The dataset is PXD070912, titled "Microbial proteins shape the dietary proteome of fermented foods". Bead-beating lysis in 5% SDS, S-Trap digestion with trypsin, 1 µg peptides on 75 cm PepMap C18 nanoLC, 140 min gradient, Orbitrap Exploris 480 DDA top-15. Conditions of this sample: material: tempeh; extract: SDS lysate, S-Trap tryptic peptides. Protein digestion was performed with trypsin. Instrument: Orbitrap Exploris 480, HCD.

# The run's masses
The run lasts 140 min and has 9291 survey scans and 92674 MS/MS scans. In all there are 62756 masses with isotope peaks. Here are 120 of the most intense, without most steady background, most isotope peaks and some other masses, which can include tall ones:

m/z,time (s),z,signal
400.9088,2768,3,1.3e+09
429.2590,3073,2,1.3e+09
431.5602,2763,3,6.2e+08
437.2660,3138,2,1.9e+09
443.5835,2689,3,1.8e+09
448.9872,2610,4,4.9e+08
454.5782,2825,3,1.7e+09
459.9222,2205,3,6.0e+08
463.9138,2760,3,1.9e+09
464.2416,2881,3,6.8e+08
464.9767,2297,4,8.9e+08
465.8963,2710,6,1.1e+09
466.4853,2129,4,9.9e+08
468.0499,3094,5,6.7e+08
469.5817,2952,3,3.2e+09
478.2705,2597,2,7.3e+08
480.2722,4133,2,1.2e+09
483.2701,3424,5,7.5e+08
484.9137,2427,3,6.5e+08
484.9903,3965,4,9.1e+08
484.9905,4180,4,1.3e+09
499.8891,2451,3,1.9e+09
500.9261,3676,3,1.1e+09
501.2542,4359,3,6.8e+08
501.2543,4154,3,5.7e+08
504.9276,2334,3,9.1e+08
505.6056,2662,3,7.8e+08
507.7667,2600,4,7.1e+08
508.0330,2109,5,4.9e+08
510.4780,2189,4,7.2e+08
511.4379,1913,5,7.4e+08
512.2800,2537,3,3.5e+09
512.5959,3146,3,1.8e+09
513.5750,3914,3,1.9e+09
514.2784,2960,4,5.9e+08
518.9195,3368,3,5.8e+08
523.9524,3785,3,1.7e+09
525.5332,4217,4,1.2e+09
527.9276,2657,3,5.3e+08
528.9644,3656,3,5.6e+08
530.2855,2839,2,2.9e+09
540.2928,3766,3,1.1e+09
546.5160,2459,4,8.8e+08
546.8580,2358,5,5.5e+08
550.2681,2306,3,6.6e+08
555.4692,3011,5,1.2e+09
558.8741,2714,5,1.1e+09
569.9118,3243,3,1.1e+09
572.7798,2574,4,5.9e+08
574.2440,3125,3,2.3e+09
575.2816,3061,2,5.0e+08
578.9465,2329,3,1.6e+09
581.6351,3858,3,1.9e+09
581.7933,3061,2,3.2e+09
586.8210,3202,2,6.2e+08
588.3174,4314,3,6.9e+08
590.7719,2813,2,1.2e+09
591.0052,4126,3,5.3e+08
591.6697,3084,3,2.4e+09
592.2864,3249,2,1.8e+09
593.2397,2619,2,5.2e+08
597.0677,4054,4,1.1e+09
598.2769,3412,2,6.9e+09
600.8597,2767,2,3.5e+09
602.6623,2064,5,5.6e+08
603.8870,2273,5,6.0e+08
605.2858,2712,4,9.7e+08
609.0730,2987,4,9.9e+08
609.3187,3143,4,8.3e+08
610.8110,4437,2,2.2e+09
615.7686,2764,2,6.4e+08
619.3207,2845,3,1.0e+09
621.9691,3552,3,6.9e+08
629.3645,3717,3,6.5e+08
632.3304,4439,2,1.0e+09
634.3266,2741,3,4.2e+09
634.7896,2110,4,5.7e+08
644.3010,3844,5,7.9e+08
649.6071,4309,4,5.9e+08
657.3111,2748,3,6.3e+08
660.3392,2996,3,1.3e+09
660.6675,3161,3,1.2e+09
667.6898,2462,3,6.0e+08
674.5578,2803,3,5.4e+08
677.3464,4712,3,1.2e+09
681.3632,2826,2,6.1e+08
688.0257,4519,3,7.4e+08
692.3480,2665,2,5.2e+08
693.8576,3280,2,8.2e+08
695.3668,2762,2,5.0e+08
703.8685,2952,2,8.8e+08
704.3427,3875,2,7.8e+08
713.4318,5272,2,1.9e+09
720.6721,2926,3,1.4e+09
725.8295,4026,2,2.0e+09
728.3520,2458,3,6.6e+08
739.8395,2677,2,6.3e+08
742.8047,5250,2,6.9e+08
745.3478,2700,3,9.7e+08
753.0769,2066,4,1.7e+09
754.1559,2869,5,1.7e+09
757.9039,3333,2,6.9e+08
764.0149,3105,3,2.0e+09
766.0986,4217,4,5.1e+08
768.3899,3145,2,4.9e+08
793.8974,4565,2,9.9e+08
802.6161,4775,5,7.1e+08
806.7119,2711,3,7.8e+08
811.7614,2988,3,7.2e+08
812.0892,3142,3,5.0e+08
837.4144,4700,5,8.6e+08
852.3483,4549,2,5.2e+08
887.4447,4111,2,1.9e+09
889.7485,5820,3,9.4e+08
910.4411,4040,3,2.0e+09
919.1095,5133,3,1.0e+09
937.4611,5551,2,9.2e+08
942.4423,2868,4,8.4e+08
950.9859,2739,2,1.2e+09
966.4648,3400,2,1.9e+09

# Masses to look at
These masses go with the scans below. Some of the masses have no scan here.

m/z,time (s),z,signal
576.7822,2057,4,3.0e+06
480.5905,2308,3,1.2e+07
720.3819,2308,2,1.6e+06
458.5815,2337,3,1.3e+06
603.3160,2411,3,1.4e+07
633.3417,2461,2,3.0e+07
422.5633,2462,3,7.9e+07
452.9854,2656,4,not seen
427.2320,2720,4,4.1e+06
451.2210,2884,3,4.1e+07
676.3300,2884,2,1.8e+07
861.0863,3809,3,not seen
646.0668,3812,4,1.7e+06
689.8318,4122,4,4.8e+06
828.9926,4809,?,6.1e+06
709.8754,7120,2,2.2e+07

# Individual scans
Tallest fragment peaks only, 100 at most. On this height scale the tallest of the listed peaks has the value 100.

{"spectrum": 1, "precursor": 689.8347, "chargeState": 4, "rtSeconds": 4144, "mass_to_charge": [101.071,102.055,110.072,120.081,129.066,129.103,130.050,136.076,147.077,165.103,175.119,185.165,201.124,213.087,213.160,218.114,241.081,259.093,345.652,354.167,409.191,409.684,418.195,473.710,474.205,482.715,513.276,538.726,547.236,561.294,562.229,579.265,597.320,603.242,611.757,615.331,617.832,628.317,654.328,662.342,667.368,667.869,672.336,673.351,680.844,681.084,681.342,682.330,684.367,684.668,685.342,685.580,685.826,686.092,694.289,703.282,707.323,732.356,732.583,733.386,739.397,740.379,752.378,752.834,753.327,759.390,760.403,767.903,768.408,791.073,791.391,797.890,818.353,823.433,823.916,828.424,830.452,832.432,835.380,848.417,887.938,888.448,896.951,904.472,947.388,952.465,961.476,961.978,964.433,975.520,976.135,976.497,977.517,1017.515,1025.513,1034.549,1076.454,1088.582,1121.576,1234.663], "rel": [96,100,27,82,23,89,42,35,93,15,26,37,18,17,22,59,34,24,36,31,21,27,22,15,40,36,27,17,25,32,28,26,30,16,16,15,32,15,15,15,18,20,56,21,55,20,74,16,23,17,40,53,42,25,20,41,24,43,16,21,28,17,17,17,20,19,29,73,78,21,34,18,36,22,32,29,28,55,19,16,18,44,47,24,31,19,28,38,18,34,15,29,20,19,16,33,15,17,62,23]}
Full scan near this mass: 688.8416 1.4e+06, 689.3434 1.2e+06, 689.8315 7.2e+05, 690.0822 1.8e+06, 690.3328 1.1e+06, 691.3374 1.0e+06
Best candidate: QGQHQQQEEEGGSVLSGFSKHFLAQ
Probability: 99%
Marked peaks:
m/z 147.077: y1+
m/z 218.114: y2+
m/z 615.331: y5+
m/z 830.452: y7+
m/z 977.517: y8+
m/z 1034.549: y9+
m/z 1121.576: y10+
m/z 561.294: y10++
m/z 1234.663: y11+
m/z 617.832: y11++
m/z 667.368: y12++
m/z 739.397: y14++
m/z 767.903: y15++
m/z 832.432: y16++
m/z 896.951: y17++
m/z 961.476: y18++
m/z 1025.513: y19++
m/z 579.265: b5+
m/z 707.323: b6+
m/z 354.167: b6++
m/z 835.380: b7+
m/z 418.195: b7++
m/z 964.433: b8+
m/z 482.715: b8++
m/z 547.236: b9++
m/z 611.757: b10++
m/z 129.066: y1-H2O+
m/z 130.050: y1-NH3+
m/z 1017.515: y9-NH3+
m/z 759.390: y15-NH3++
m/z 823.433: y16-H2O++
m/z 823.916: y16-NH3++
m/z 887.938: y17-H2O++
m/z 888.448: y17-NH3++
m/z 952.465: y18-H2O++
m/z 562.229: b5-NH3+
m/z 345.652: b6-NH3++
m/z 818.353: b7-NH3+
m/z 409.191: b7-H2O++
m/z 409.684: b7-NH3++
m/z 947.388: b8-NH3+
m/z 473.710: b8-H2O++
m/z 474.205: b8-NH3++
m/z 1076.454: b9-NH3+
m/z 538.726: b9-NH3++
m/z 603.242: b10-NH3++
m/z 703.282: b13-H2O++
m/z 752.834: b14-H2O++
m/z 753.327: b14-NH3++
m/z 101.071: a1+
m/z 685.342: precursor-H2O++++
m/z 685.580: precursor-NH3++++
m/z 185.165: int VL-CO
m/z 201.124: int LS
m/z 213.160: int VL
m/z 241.081: int EE-H2O
m/z 259.093: int EE
m/z 102.055: Imm-E
m/z 110.072: Imm-H
m/z 120.081: Imm-F
m/z 667.869: y12++ iso1
m/z 685.826: precursor-NH3++++ iso1
m/z 768.408: y15++ iso1
m/z 961.978: y18++ iso1

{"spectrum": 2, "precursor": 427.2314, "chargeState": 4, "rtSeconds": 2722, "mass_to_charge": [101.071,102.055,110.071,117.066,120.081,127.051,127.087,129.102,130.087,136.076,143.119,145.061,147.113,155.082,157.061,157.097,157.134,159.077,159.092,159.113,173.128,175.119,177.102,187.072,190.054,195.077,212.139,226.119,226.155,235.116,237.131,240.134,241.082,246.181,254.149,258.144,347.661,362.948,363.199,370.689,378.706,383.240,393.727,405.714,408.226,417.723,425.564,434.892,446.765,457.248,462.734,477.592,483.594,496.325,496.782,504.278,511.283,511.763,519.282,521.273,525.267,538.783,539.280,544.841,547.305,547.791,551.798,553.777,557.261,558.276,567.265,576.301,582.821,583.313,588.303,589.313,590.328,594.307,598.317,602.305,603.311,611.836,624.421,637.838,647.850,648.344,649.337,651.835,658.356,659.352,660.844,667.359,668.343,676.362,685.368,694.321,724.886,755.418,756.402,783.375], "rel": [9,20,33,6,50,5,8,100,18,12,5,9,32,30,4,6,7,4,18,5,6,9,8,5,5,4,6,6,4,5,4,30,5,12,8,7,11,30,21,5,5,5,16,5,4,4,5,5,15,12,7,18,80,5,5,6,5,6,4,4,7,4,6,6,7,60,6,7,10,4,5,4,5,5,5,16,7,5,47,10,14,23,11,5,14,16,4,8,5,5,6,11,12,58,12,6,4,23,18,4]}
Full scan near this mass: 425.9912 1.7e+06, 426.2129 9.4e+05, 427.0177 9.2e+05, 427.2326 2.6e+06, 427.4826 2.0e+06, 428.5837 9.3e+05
Best candidate: GSIPGVTSDHMKLHVK
Probability: 99%
Marked peaks:
m/z 147.113: y1+
m/z 246.181: y2+
m/z 383.240: y3+
m/z 496.325: y4+
m/z 624.421: y5+
m/z 446.765: y7++
m/z 504.278: y8++
m/z 547.791: y9++
m/z 598.317: y10++
m/z 647.850: y11++
m/z 676.362: y12++
m/z 724.886: y13++
m/z 483.594: y13+++
m/z 362.948: y13++++
m/z 145.061: b2+
m/z 258.144: b3+
m/z 511.283: b6+
m/z 129.102: y1-H2O+
m/z 130.087: y1-NH3+
m/z 538.783: y9-H2O++
m/z 539.280: y9-NH3++
m/z 589.313: y10-H2O++
m/z 667.359: y12-H2O++
m/z 127.051: b2-H2O+
m/z 240.134: b3-H2O+
m/z 117.066: a2+
m/z 254.149: int PGV
m/z 557.261: int PGVTSD
m/z 110.071: Imm-H
m/z 363.199: y13++++ iso1

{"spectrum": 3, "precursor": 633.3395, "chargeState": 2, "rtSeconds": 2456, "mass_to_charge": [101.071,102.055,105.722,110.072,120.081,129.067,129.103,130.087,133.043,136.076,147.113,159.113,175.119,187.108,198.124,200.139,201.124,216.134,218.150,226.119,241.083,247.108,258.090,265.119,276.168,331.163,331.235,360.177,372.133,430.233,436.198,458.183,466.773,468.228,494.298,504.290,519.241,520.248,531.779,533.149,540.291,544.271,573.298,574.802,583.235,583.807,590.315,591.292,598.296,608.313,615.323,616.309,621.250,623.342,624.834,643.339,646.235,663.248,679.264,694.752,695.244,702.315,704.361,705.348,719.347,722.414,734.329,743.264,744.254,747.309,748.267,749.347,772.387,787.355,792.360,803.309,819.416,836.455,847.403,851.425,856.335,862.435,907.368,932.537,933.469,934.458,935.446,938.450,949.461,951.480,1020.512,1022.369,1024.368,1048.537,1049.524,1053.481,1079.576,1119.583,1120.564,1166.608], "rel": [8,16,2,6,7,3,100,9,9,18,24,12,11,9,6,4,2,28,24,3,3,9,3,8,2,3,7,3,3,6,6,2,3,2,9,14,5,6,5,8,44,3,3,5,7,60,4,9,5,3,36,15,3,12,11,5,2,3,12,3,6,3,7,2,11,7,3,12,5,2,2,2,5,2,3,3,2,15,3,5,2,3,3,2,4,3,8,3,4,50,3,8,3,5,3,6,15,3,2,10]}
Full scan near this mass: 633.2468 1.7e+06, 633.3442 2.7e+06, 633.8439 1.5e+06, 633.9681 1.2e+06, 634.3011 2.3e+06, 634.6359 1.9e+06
Best candidate: VSKDNVEYLAK
Probability: 99%
Marked peaks:
m/z 147.113: y1+
m/z 218.150: y2+
m/z 331.235: y3+
m/z 494.298: y4+
m/z 623.342: y5+
m/z 722.414: y6+
m/z 836.455: y7+
m/z 951.480: y8+
m/z 1079.576: y9+
m/z 540.291: y9++
m/z 1166.608: y10+
m/z 583.807: y10++
m/z 187.108: b2+
m/z 430.233: b4+
m/z 544.271: b5+
m/z 643.339: b6+
m/z 772.387: b7+
m/z 935.446: b8+
m/z 468.228: b8++
m/z 1048.537: b9+
m/z 129.103: y1-H2O+
m/z 130.087: y1-NH3+
m/z 200.139: y2-H2O+
m/z 201.124: y2-NH3+
m/z 933.469: y8-H2O+
m/z 934.458: y8-NH3+
m/z 531.779: y9-NH3++
m/z 574.802: y10-H2O++
m/z 159.113: a2+
m/z 624.834: precursor-NH3++
m/z 198.124: int SK-H2O
m/z 216.134: int SK
m/z 331.163: int SKD
m/z 102.055: Imm-E
m/z 136.076: Imm-Y

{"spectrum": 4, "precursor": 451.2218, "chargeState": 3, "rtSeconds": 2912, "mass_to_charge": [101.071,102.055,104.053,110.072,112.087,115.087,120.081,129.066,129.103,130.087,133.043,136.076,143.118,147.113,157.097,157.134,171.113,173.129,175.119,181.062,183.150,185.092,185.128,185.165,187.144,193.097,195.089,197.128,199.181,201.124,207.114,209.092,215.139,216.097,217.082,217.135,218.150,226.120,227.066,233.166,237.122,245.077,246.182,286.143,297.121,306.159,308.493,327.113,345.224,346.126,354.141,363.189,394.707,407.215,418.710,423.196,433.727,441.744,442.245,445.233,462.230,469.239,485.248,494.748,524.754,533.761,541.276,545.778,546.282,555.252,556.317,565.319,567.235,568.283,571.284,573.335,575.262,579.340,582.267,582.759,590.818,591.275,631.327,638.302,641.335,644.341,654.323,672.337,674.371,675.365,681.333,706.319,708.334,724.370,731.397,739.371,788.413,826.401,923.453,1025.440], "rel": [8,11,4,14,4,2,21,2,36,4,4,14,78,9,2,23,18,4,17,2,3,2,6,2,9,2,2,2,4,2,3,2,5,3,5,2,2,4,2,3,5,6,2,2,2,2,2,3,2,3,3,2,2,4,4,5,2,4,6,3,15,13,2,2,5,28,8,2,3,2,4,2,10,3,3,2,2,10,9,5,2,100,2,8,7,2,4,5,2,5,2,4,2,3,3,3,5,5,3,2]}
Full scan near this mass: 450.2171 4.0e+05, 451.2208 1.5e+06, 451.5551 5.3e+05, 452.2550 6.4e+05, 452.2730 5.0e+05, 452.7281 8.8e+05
Best candidate: AIEDPSC[Carbamidomethyl]PHGIR
Probability: 80%
Not ruled out: something unlisted [20%]
Marked peaks:
m/z 175.119: y1+
m/z 345.224: y3+
m/z 579.340: y5+
m/z 739.371: y6+
m/z 826.401: y7+
m/z 923.453: y8+
m/z 462.230: y8++
m/z 185.128: b2+
m/z 575.262: y10-H2O++
m/z 157.134: a2+
m/z 102.055: Imm-E
m/z 110.072: Imm-H
m/z 112.087: Imm-R-NH3
m/z 133.043: Imm-C(cam)

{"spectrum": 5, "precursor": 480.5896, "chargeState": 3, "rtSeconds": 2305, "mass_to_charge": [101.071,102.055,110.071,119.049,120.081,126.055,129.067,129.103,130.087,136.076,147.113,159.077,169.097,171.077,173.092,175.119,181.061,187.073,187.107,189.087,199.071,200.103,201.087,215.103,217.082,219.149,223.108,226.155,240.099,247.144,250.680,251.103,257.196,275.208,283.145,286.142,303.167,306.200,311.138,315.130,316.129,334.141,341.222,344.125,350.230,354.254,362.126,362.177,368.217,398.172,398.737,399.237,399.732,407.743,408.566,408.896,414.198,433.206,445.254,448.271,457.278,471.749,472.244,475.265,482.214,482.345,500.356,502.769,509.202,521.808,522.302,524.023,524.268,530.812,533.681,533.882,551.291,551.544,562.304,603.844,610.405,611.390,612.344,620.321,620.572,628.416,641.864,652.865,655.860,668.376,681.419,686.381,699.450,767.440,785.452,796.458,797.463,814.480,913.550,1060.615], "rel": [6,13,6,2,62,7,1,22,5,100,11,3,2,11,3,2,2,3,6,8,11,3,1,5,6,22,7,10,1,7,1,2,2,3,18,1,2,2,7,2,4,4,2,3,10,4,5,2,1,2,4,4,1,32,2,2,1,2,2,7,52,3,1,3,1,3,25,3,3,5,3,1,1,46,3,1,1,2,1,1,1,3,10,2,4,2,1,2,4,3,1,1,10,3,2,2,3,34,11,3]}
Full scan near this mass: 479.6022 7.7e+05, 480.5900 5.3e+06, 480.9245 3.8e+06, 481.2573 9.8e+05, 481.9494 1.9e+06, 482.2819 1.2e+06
Best candidate: ESYFVDAQPKKK
Probability: 99%
Marked peaks:
m/z 147.113: y1+
m/z 275.208: y2+
m/z 500.356: y4+
m/z 250.680: y4++
m/z 628.416: y5+
m/z 699.450: y6+
m/z 350.230: y6++
m/z 814.480: y7+
m/z 407.743: y7++
m/z 913.550: y8+
m/z 457.278: y8++
m/z 1060.615: y9+
m/z 530.812: y9++
m/z 612.344: y10++
m/z 408.566: y10+++
m/z 655.860: y11++
m/z 217.082: b2+
m/z 129.103: y1-H2O+
m/z 130.087: y1-NH3+
m/z 257.196: y2-H2O+
m/z 482.345: y4-H2O+
m/z 611.390: y5-NH3+
m/z 306.200: y5-NH3++
m/z 398.737: y7-H2O++
m/z 448.271: y8-H2O++
m/z 521.808: y9-H2O++
m/z 522.302: y9-NH3++
m/z 199.071: b2-H2O+
m/z 509.202: b4-H2O+
m/z 102.055: a1+
m/z 189.087: a2+
m/z 159.077: int DA-CO
m/z 187.073: int DA
m/z 187.107: int VD-CO
m/z 200.103: int AQ
m/z 215.103: int VD
m/z 219.149: int FV-CO
m/z 223.108: int SY-CO
m/z 226.155: int PK
m/z 247.144: int FV
m/z 251.103: int SY
m/z 283.145: int YF-CO
m/z 286.142: int VDA
m/z 311.138: int YF
m/z 315.130: int DAQ
m/z 398.172: int SYF
m/z 414.198: int VDAQ
m/z 433.206: int FVDA
m/z 101.071: Imm-Q
m/z 120.081: Imm-F
m/z 136.076: Imm-Y
m/z 408.896: y10+++ iso1

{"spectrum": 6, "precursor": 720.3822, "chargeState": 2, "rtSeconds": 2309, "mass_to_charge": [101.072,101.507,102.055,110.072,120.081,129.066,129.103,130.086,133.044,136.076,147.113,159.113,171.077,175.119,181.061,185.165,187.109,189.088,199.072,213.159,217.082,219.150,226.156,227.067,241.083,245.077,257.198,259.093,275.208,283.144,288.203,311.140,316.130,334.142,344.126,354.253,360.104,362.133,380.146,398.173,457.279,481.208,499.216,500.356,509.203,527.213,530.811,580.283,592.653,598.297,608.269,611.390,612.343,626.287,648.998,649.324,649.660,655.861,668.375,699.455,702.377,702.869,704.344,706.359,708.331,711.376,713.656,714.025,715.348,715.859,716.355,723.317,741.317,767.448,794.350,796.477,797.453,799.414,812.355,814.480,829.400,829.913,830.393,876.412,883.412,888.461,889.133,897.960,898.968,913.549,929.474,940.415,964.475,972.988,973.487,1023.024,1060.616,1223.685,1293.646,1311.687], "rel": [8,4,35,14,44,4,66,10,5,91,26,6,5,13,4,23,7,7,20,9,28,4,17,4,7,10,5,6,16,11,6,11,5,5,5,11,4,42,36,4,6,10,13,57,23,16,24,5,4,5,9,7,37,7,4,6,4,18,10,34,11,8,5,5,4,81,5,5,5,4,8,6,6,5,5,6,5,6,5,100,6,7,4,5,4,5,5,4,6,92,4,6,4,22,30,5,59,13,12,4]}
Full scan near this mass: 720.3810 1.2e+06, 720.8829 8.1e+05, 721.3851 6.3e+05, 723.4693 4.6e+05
The same neutral mass as scan 5, in a different charge state and at about the same time. The peaks in common include scan 5's y6+, y7+, y8+, y8++, y9+, y9++, y10++ and y11++.
Best candidate: ESYFVDAQPKKK
Probability: 99%
Marked peaks:
m/z 147.113: y1+
m/z 275.208: y2+
m/z 500.356: y4+
m/z 699.455: y6+
m/z 814.480: y7+
m/z 913.549: y8+
m/z 457.279: y8++
m/z 1060.616: y9+
m/z 530.811: y9++
m/z 1223.685: y10+
m/z 612.343: y10++
m/z 655.861: y11++
m/z 217.082: b2+
m/z 380.146: b3+
m/z 527.213: b4+
m/z 626.287: b5+
m/z 741.317: b6+
m/z 812.355: b7+
m/z 940.415: b8+
m/z 1293.646: b11+
m/z 129.103: y1-H2O+
m/z 130.086: y1-NH3+
m/z 257.198: y2-H2O+
m/z 611.390: y5-NH3+
m/z 796.477: y7-H2O+
m/z 797.453: y7-NH3+
m/z 199.072: b2-H2O+
m/z 362.133: b3-H2O+
m/z 509.203: b4-H2O+
m/z 608.269: b5-H2O+
m/z 102.055: a1+
m/z 189.088: a2+
m/z 499.216: a4+
m/z 711.376: precursor-H2O++
m/z 226.156: int PK
m/z 283.144: int YF-CO
m/z 311.140: int YF
m/z 354.253: int PKK
m/z 398.173: int SYF
m/z 101.072: Imm-Q
m/z 120.081: Imm-F
m/z 136.076: Imm-Y

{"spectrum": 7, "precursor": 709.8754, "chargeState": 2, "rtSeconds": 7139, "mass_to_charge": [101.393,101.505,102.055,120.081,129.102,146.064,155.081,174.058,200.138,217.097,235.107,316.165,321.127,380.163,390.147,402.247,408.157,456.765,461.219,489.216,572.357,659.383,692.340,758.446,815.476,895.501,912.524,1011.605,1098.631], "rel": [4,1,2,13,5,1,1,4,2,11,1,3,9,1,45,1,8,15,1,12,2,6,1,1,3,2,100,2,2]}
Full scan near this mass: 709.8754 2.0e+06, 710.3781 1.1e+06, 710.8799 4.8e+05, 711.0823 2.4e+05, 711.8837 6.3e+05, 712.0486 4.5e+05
Best candidate: [Acetyl]-MFSVPGVSGILNR
Probability: 99%
Marked peaks:
m/z 402.247: y3+
m/z 572.357: y5+
m/z 659.383: y6+
m/z 758.446: y7+
m/z 815.476: y8+
m/z 912.524: y9+
m/z 456.765: y9++
m/z 1011.605: y10+
m/z 1098.631: y11+
m/z 174.058: b1+
m/z 321.127: b2+
m/z 408.157: b3+
m/z 895.501: y9-NH3+
m/z 390.147: b3-H2O+
m/z 489.216: b4-H2O+
m/z 146.064: a1+
m/z 380.163: a3+
m/z 155.081: int PG
m/z 217.097: int FS-H2O
m/z 235.107: int FS
m/z 120.081: Imm-F

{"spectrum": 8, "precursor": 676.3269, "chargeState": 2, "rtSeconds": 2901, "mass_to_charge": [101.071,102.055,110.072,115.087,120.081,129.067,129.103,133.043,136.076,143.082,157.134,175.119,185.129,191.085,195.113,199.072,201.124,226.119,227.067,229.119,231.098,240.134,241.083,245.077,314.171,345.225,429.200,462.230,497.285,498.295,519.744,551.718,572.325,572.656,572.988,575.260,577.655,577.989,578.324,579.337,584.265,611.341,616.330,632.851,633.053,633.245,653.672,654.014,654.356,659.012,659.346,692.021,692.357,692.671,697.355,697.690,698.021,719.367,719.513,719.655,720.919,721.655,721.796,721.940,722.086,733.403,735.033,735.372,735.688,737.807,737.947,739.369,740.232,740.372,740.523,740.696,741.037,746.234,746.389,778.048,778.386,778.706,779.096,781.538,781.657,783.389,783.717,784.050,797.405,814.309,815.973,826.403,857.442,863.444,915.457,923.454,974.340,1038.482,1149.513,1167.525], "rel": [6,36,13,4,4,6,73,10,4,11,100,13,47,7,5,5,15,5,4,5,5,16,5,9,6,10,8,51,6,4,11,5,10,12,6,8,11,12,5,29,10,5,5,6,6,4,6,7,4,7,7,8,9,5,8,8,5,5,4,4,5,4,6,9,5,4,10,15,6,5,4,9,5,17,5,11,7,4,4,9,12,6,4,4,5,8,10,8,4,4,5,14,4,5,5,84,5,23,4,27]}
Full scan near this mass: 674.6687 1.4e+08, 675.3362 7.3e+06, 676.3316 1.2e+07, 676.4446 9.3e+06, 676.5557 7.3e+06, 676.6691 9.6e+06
Best candidate: AIEDPSC[Carbamidomethyl]PHGIR
Probability: 99%
Marked peaks:
m/z 175.119: y1+
m/z 345.225: y3+
m/z 579.337: y5+
m/z 739.369: y6+
m/z 826.403: y7+
m/z 923.454: y8+
m/z 462.230: y8++
m/z 1038.482: y9+
m/z 519.744: y9++
m/z 1167.525: y10+
m/z 584.265: y10++
m/z 185.129: b2+
m/z 314.171: b3+
m/z 429.200: b4+
m/z 1149.513: y10-H2O+
m/z 575.260: y10-H2O++
m/z 157.134: a2+
m/z 227.067: int ED-H2O
m/z 245.077: int ED
m/z 102.055: Imm-E
m/z 110.072: Imm-H
m/z 133.043: Imm-C(cam)

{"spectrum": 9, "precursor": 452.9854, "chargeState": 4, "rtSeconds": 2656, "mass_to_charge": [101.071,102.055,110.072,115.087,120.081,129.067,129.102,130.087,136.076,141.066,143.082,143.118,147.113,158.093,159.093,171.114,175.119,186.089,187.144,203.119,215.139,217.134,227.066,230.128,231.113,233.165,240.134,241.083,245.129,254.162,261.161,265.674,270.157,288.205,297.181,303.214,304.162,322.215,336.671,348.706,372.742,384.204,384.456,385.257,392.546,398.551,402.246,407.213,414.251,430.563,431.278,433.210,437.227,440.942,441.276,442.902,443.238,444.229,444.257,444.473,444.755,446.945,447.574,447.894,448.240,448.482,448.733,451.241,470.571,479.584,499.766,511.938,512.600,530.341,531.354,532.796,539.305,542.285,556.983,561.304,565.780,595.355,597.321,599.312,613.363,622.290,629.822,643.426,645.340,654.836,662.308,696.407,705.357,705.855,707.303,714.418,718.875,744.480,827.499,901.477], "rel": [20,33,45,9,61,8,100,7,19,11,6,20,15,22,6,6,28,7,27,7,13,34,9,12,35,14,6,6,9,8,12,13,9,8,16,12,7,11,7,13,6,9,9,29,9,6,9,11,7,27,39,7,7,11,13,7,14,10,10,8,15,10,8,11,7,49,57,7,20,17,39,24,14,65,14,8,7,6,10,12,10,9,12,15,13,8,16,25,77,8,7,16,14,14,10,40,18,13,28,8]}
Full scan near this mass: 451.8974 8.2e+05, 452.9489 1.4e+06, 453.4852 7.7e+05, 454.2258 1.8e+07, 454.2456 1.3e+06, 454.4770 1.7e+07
Best candidate: NATLTN[Deamidated]EKEVDAHPIR
Probability: 85%
Not ruled out: something unlisted [15%]
Marked peaks:
m/z 175.119: y1+
m/z 288.205: y2+
m/z 385.257: y3+
m/z 297.181: y5++
m/z 532.796: y9++
m/z 597.321: y10++
m/z 398.551: y10+++
m/z 654.836: y11++
m/z 705.357: y12++
m/z 470.571: y12+++
m/z 186.089: b2+
m/z 437.227: b8++
m/z 158.093: a2+
m/z 448.482: precursor-H2O++++
m/z 448.733: precursor-NH3++++
m/z 102.055: Imm-E
m/z 110.072: Imm-H
m/z 705.855: y12++ iso1

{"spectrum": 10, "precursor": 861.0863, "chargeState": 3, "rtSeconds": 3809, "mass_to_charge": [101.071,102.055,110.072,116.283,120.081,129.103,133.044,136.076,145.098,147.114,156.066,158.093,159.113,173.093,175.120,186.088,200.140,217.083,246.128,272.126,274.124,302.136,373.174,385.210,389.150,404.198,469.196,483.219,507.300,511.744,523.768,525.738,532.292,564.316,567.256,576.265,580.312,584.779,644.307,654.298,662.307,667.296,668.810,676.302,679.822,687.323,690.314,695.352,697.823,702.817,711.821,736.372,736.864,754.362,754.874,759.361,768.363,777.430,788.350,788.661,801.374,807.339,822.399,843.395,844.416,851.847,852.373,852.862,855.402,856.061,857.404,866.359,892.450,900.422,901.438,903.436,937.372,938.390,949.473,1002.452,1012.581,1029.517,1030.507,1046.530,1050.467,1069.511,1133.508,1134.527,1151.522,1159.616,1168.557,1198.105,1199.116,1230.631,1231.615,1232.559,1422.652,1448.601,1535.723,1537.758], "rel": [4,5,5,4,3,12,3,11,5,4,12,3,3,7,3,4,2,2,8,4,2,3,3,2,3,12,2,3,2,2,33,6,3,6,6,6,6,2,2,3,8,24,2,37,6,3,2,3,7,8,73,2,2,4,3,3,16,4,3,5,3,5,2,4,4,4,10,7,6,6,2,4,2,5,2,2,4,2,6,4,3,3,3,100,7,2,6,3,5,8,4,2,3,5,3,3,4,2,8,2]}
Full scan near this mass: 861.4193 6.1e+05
Best candidate: FVEMHHEALQEALPGDNVGFNVK
Probability: 90%
Marked peaks:
m/z 147.114: y1+
m/z 507.300: y4+
m/z 564.316: y5+
m/z 777.430: y7+
m/z 892.450: y8+
m/z 949.473: y9+
m/z 1046.530: y10+
m/z 523.768: y10++
m/z 1159.616: y11+
m/z 580.312: y11++
m/z 1230.631: y12+
m/z 676.302: b11++
m/z 1422.652: b12+
m/z 711.821: b12++
m/z 1535.723: b13+
m/z 768.363: b13++
m/z 1168.557: b21++
m/z 129.103: y1-H2O+
m/z 1029.517: y10-NH3+
m/z 667.296: b11-H2O++
m/z 702.817: b12-H2O++
m/z 759.361: b13-H2O++
m/z 855.402: precursor-NH3+++
m/z 483.219: int PGDNV
m/z 101.071: Imm-Q
m/z 102.055: Imm-E
m/z 110.072: Imm-H
m/z 120.081: Imm-F

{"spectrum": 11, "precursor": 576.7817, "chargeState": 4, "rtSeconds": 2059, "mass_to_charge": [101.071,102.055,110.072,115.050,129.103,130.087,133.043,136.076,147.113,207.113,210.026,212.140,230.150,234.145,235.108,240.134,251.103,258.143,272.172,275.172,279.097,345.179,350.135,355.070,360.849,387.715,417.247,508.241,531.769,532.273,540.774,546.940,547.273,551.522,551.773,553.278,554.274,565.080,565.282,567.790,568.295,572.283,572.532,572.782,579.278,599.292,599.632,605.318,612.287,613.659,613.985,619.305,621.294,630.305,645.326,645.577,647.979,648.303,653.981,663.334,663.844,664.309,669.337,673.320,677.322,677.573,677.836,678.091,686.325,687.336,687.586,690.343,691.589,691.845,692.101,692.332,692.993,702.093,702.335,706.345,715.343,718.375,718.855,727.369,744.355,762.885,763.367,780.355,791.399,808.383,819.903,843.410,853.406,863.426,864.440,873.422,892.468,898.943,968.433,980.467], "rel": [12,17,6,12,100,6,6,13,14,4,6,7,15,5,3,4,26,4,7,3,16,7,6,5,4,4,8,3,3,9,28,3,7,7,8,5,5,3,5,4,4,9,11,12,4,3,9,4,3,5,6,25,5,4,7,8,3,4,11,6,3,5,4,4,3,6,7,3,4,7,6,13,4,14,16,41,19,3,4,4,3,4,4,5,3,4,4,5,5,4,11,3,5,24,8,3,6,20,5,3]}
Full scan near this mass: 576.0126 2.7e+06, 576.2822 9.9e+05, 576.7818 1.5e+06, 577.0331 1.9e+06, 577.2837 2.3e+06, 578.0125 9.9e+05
Best candidate: TKDYASGGAQKTKDYASDAAQK
Probability: 99%
Marked peaks:
m/z 147.113: y1+
m/z 275.172: y2+
m/z 417.247: y4+
m/z 532.273: y5+
m/z 619.305: y6+
m/z 690.343: y7+
m/z 853.406: y8+
m/z 968.433: y9+
m/z 599.292: y11++
m/z 663.334: y12++
m/z 727.369: y13++
m/z 762.885: y14++
m/z 791.399: y15++
m/z 819.903: y16++
m/z 546.940: y16+++
m/z 863.426: y17++
m/z 898.943: y18++
m/z 599.632: y18+++
m/z 980.467: y19++
m/z 653.981: y19+++
m/z 692.332: y20+++
m/z 551.522: y21++++
m/z 230.150: b2+
m/z 345.179: b3+
m/z 508.241: b4+
m/z 579.278: b5+
m/z 780.355: b8+
m/z 554.274: b11++
m/z 843.410: b16++
m/z 677.322: b20+++
m/z 129.103: y1-H2O+
m/z 130.087: y1-NH3+
m/z 258.143: y2-NH3+
m/z 673.320: y7-NH3+
m/z 718.855: y13-NH3++
m/z 212.140: b2-H2O+
m/z 648.303: b6-H2O+
m/z 572.283: precursor-H2O++++
m/z 572.532: precursor-NH3++++
m/z 350.135: int DYA
m/z 101.071: Imm-Q
m/z 136.076: Imm-Y
m/z 547.273: y16+++ iso1
m/z 551.773: y21++++ iso1
m/z 572.782: precursor-NH3++++ iso1

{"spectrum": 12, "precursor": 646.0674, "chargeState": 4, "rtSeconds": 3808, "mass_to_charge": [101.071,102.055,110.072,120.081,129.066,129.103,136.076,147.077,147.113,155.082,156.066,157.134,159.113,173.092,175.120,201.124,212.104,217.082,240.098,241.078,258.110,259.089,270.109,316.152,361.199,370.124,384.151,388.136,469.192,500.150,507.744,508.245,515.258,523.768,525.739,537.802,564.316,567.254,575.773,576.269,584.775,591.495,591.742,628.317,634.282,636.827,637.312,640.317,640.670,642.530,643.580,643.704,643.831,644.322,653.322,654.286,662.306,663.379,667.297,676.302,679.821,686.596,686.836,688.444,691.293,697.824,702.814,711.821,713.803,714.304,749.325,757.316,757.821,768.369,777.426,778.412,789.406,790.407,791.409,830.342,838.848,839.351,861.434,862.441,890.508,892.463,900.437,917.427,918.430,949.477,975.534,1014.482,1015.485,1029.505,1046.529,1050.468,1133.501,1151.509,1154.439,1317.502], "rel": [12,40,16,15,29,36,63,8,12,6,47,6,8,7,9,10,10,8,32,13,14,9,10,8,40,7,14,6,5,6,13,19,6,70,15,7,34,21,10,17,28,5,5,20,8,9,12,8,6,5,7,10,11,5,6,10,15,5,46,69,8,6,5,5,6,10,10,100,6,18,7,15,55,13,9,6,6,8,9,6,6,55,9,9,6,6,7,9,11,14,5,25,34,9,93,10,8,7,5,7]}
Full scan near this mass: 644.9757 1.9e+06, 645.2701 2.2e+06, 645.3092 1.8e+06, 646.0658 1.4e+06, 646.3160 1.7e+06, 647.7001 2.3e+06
The same neutral mass as scan 10, at another charge and at about the same time. Shared peaks include scan 10's b13++, y1+, y5+, y7+, y8+, y9+, y10+ and y10++.
Best candidate: FVEMHHEALQEALPGDNVGFNVK
Probability: 90%
Marked peaks:
m/z 147.113: y1+
m/z 564.316: y5+
m/z 663.379: y6+
m/z 777.426: y7+
m/z 892.463: y8+
m/z 949.477: y9+
m/z 1046.529: y10+
m/z 523.768: y10++
m/z 768.369: b13++
m/z 129.103: y1-H2O+
m/z 1029.505: y10-NH3+
m/z 515.258: y10-NH3++
m/z 270.109: int PGD
m/z 384.151: int PGDN
m/z 101.071: Imm-Q
m/z 102.055: Imm-E
m/z 110.072: Imm-H
m/z 120.081: Imm-F

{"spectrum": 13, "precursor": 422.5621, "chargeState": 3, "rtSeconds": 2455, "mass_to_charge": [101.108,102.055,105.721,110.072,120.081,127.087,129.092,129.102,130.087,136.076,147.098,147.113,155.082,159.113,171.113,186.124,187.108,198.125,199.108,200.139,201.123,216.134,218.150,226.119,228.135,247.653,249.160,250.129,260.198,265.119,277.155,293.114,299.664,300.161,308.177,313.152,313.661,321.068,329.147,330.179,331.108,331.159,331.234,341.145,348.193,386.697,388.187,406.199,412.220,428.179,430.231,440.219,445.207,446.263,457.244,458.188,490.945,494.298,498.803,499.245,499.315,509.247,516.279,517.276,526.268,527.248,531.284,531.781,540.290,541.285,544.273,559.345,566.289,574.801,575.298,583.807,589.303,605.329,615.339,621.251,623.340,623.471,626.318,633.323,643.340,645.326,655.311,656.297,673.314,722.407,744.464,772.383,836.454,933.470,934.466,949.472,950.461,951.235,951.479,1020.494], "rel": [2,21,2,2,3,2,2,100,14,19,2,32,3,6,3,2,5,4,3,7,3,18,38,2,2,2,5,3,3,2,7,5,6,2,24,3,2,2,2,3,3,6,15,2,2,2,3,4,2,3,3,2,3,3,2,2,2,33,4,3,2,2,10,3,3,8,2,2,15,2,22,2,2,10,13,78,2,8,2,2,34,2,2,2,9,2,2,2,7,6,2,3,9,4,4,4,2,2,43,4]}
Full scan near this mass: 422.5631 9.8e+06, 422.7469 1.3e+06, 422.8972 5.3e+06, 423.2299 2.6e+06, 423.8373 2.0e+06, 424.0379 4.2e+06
The same neutral mass as scan 3, at another charge and at about the same time. Shared peaks include that scan's y3+, y4+, y5+, y6+, y7+, y8+, y9++ and y10++.
Best candidate: VSKDNVEYLAK
Probability: 99%
Marked peaks:
m/z 147.113: y1+
m/z 218.150: y2+
m/z 331.234: y3+
m/z 494.298: y4+
m/z 247.653: y4++
m/z 623.340: y5+
m/z 722.407: y6+
m/z 836.454: y7+
m/z 951.479: y8+
m/z 540.290: y9++
m/z 583.807: y10++
m/z 187.108: b2+
m/z 430.231: b4+
m/z 544.273: b5+
m/z 643.340: b6+
m/z 772.383: b7+
m/z 386.697: b7++
m/z 129.102: y1-H2O+
m/z 130.087: y1-NH3+
m/z 200.139: y2-H2O+
m/z 201.123: y2-NH3+
m/z 605.329: y5-H2O+
m/z 933.470: y8-H2O+
m/z 531.284: y9-H2O++
m/z 531.781: y9-NH3++
m/z 574.801: y10-H2O++
m/z 575.298: y10-NH3++
m/z 412.220: b4-H2O+
m/z 526.268: b5-H2O+
m/z 527.248: b5-NH3+
m/z 626.318: b6-NH3+
m/z 313.661: b6-NH3++
m/z 159.113: a2+
m/z 516.279: a5+
m/z 198.125: int SK-H2O
m/z 216.134: int SK
m/z 249.160: int YL-CO
m/z 265.119: int EY-CO
m/z 277.155: int YL
m/z 293.114: int EY
m/z 313.152: int SKD-H2O
m/z 329.147: int DNV
m/z 331.159: int SKD
m/z 348.193: int YLA
m/z 388.187: int EYL-H2O
m/z 406.199: int EYL
m/z 445.207: int SKDN
m/z 457.244: int KDNV
m/z 458.188: int DNVE
m/z 101.108: Imm-K
m/z 102.055: Imm-E
m/z 136.076: Imm-Y
m/z 934.466: y8-H2O+ iso1

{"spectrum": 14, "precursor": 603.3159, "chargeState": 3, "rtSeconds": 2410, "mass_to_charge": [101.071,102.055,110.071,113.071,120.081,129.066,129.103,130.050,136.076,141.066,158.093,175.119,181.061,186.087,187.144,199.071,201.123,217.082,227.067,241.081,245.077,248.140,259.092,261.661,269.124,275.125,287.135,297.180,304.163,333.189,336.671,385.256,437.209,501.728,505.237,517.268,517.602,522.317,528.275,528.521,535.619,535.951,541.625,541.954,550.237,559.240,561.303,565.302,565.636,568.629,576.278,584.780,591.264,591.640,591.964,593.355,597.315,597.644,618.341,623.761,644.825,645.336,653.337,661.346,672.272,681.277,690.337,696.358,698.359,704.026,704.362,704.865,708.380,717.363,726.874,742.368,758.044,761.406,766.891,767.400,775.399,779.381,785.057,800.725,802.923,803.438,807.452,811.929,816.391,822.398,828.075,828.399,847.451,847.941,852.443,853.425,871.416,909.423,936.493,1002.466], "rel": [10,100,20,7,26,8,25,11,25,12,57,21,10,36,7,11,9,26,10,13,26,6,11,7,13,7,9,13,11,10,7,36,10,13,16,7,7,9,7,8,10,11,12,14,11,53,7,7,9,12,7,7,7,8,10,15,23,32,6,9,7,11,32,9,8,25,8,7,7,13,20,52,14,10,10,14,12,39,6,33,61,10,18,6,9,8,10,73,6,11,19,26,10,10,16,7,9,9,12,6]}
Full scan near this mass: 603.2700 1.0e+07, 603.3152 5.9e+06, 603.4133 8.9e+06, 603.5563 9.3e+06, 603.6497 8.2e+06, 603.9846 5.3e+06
Relative to scan 9, the neutral mass is about 0.99 Da lighter. Recurring here: that scan's b2+, y1+, y3+, y5++ and y10++. Shifted by that mass, divided by the ion's charge: that scan's y12++ to 704.865.
Best candidate: NATLTNEKEVDAHPIR
Probability: 85%
Not ruled out: NATLTNEKEVDAHPLR [15%]
Marked peaks for the leading candidate:
m/z 175.119: y1+
m/z 385.256: y3+
m/z 522.317: y4+
m/z 261.661: y4++
m/z 593.355: y5+
m/z 297.180: y5++
m/z 708.380: y6+
m/z 807.452: y7+
m/z 936.493: y8+
m/z 597.315: y10++
m/z 704.865: y12++
m/z 761.406: y13++
m/z 811.929: y14++
m/z 541.625: y14+++
m/z 847.451: y15++
m/z 565.302: y15+++
m/z 186.087: b2+
m/z 287.135: b3+
m/z 645.336: y11-H2O++
m/z 802.923: y14-H2O++
m/z 269.124: b3-H2O+
m/z 158.093: a2+
m/z 597.644: precursor-NH3+++
m/z 102.055: Imm-E
m/z 110.071: Imm-H
m/z 565.636: y15+++ iso1
Likely interfering peptide: HHGTTGVYGIDTDRQQHGTTGGYAGDTGR, charge 5, m/z 603.88; its peaks: b2+ 275.125, y3+ 333.189, y5+ 505.237, y6+ 576.278, b6+ 591.264, b7+ 690.337

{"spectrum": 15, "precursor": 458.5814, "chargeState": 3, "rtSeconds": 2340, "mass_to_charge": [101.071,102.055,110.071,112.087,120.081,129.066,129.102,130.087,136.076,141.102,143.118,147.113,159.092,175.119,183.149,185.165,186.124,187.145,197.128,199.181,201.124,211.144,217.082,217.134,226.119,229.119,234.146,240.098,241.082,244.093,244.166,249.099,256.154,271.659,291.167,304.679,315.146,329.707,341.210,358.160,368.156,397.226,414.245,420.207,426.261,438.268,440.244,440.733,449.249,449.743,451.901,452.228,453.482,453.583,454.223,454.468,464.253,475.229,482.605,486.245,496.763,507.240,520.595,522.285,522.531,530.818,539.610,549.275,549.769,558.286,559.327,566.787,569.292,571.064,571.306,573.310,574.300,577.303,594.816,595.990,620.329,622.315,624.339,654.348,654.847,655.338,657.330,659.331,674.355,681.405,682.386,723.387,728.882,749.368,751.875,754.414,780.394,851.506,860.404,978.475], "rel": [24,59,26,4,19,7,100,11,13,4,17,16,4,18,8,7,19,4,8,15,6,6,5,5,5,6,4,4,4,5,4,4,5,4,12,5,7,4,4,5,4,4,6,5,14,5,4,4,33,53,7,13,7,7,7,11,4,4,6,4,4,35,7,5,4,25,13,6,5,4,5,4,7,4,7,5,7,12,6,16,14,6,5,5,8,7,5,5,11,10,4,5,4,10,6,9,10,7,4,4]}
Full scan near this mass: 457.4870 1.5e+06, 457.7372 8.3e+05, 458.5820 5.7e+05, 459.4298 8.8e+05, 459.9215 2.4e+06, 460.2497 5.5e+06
Best candidate: GKPLTQEISESGK
Probability: 90%
Marked peaks:
m/z 147.113: y1+
m/z 291.167: y3+
m/z 420.207: y4+
m/z 507.240: y5+
m/z 620.329: y6+
m/z 749.368: y7+
m/z 978.475: y9+
m/z 594.816: y11++
m/z 186.124: b2+
m/z 754.414: b7+
m/z 129.102: y1-H2O+
m/z 130.087: y1-NH3+
m/z 860.404: y8-NH3+
m/z 101.071: Imm-Q
m/z 102.055: Imm-E

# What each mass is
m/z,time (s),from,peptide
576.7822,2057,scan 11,TKDYASGGAQKTKDYASDAAQK
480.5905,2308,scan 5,ESYFVDAQPKKK
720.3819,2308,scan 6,ESYFVDAQPKKK
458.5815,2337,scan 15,GKPLTQEISESGK
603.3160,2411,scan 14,NATLTNEKEVDAHPIR
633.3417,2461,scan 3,VSKDNVEYLAK
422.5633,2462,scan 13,VSKDNVEYLAK
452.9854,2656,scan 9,NATLTN[Deamidated]EKEVDAHPIR
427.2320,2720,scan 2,GSIPGVTSDHMKLHVK
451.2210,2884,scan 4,AIEDPSC[Carbamidomethyl]PHGIR (uncertain)
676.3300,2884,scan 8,AIEDPSC[Carbamidomethyl]PHGIR
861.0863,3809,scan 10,FVEMHHEALQEALPGDNVGFNVK
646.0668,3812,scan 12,FVEMHHEALQEALPGDNVGFNVK
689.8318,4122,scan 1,QGQHQQQEEEGGSVLSGFSKHFLAQ
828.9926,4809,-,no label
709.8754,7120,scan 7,[Acetyl]-MFSVPGVSGILNR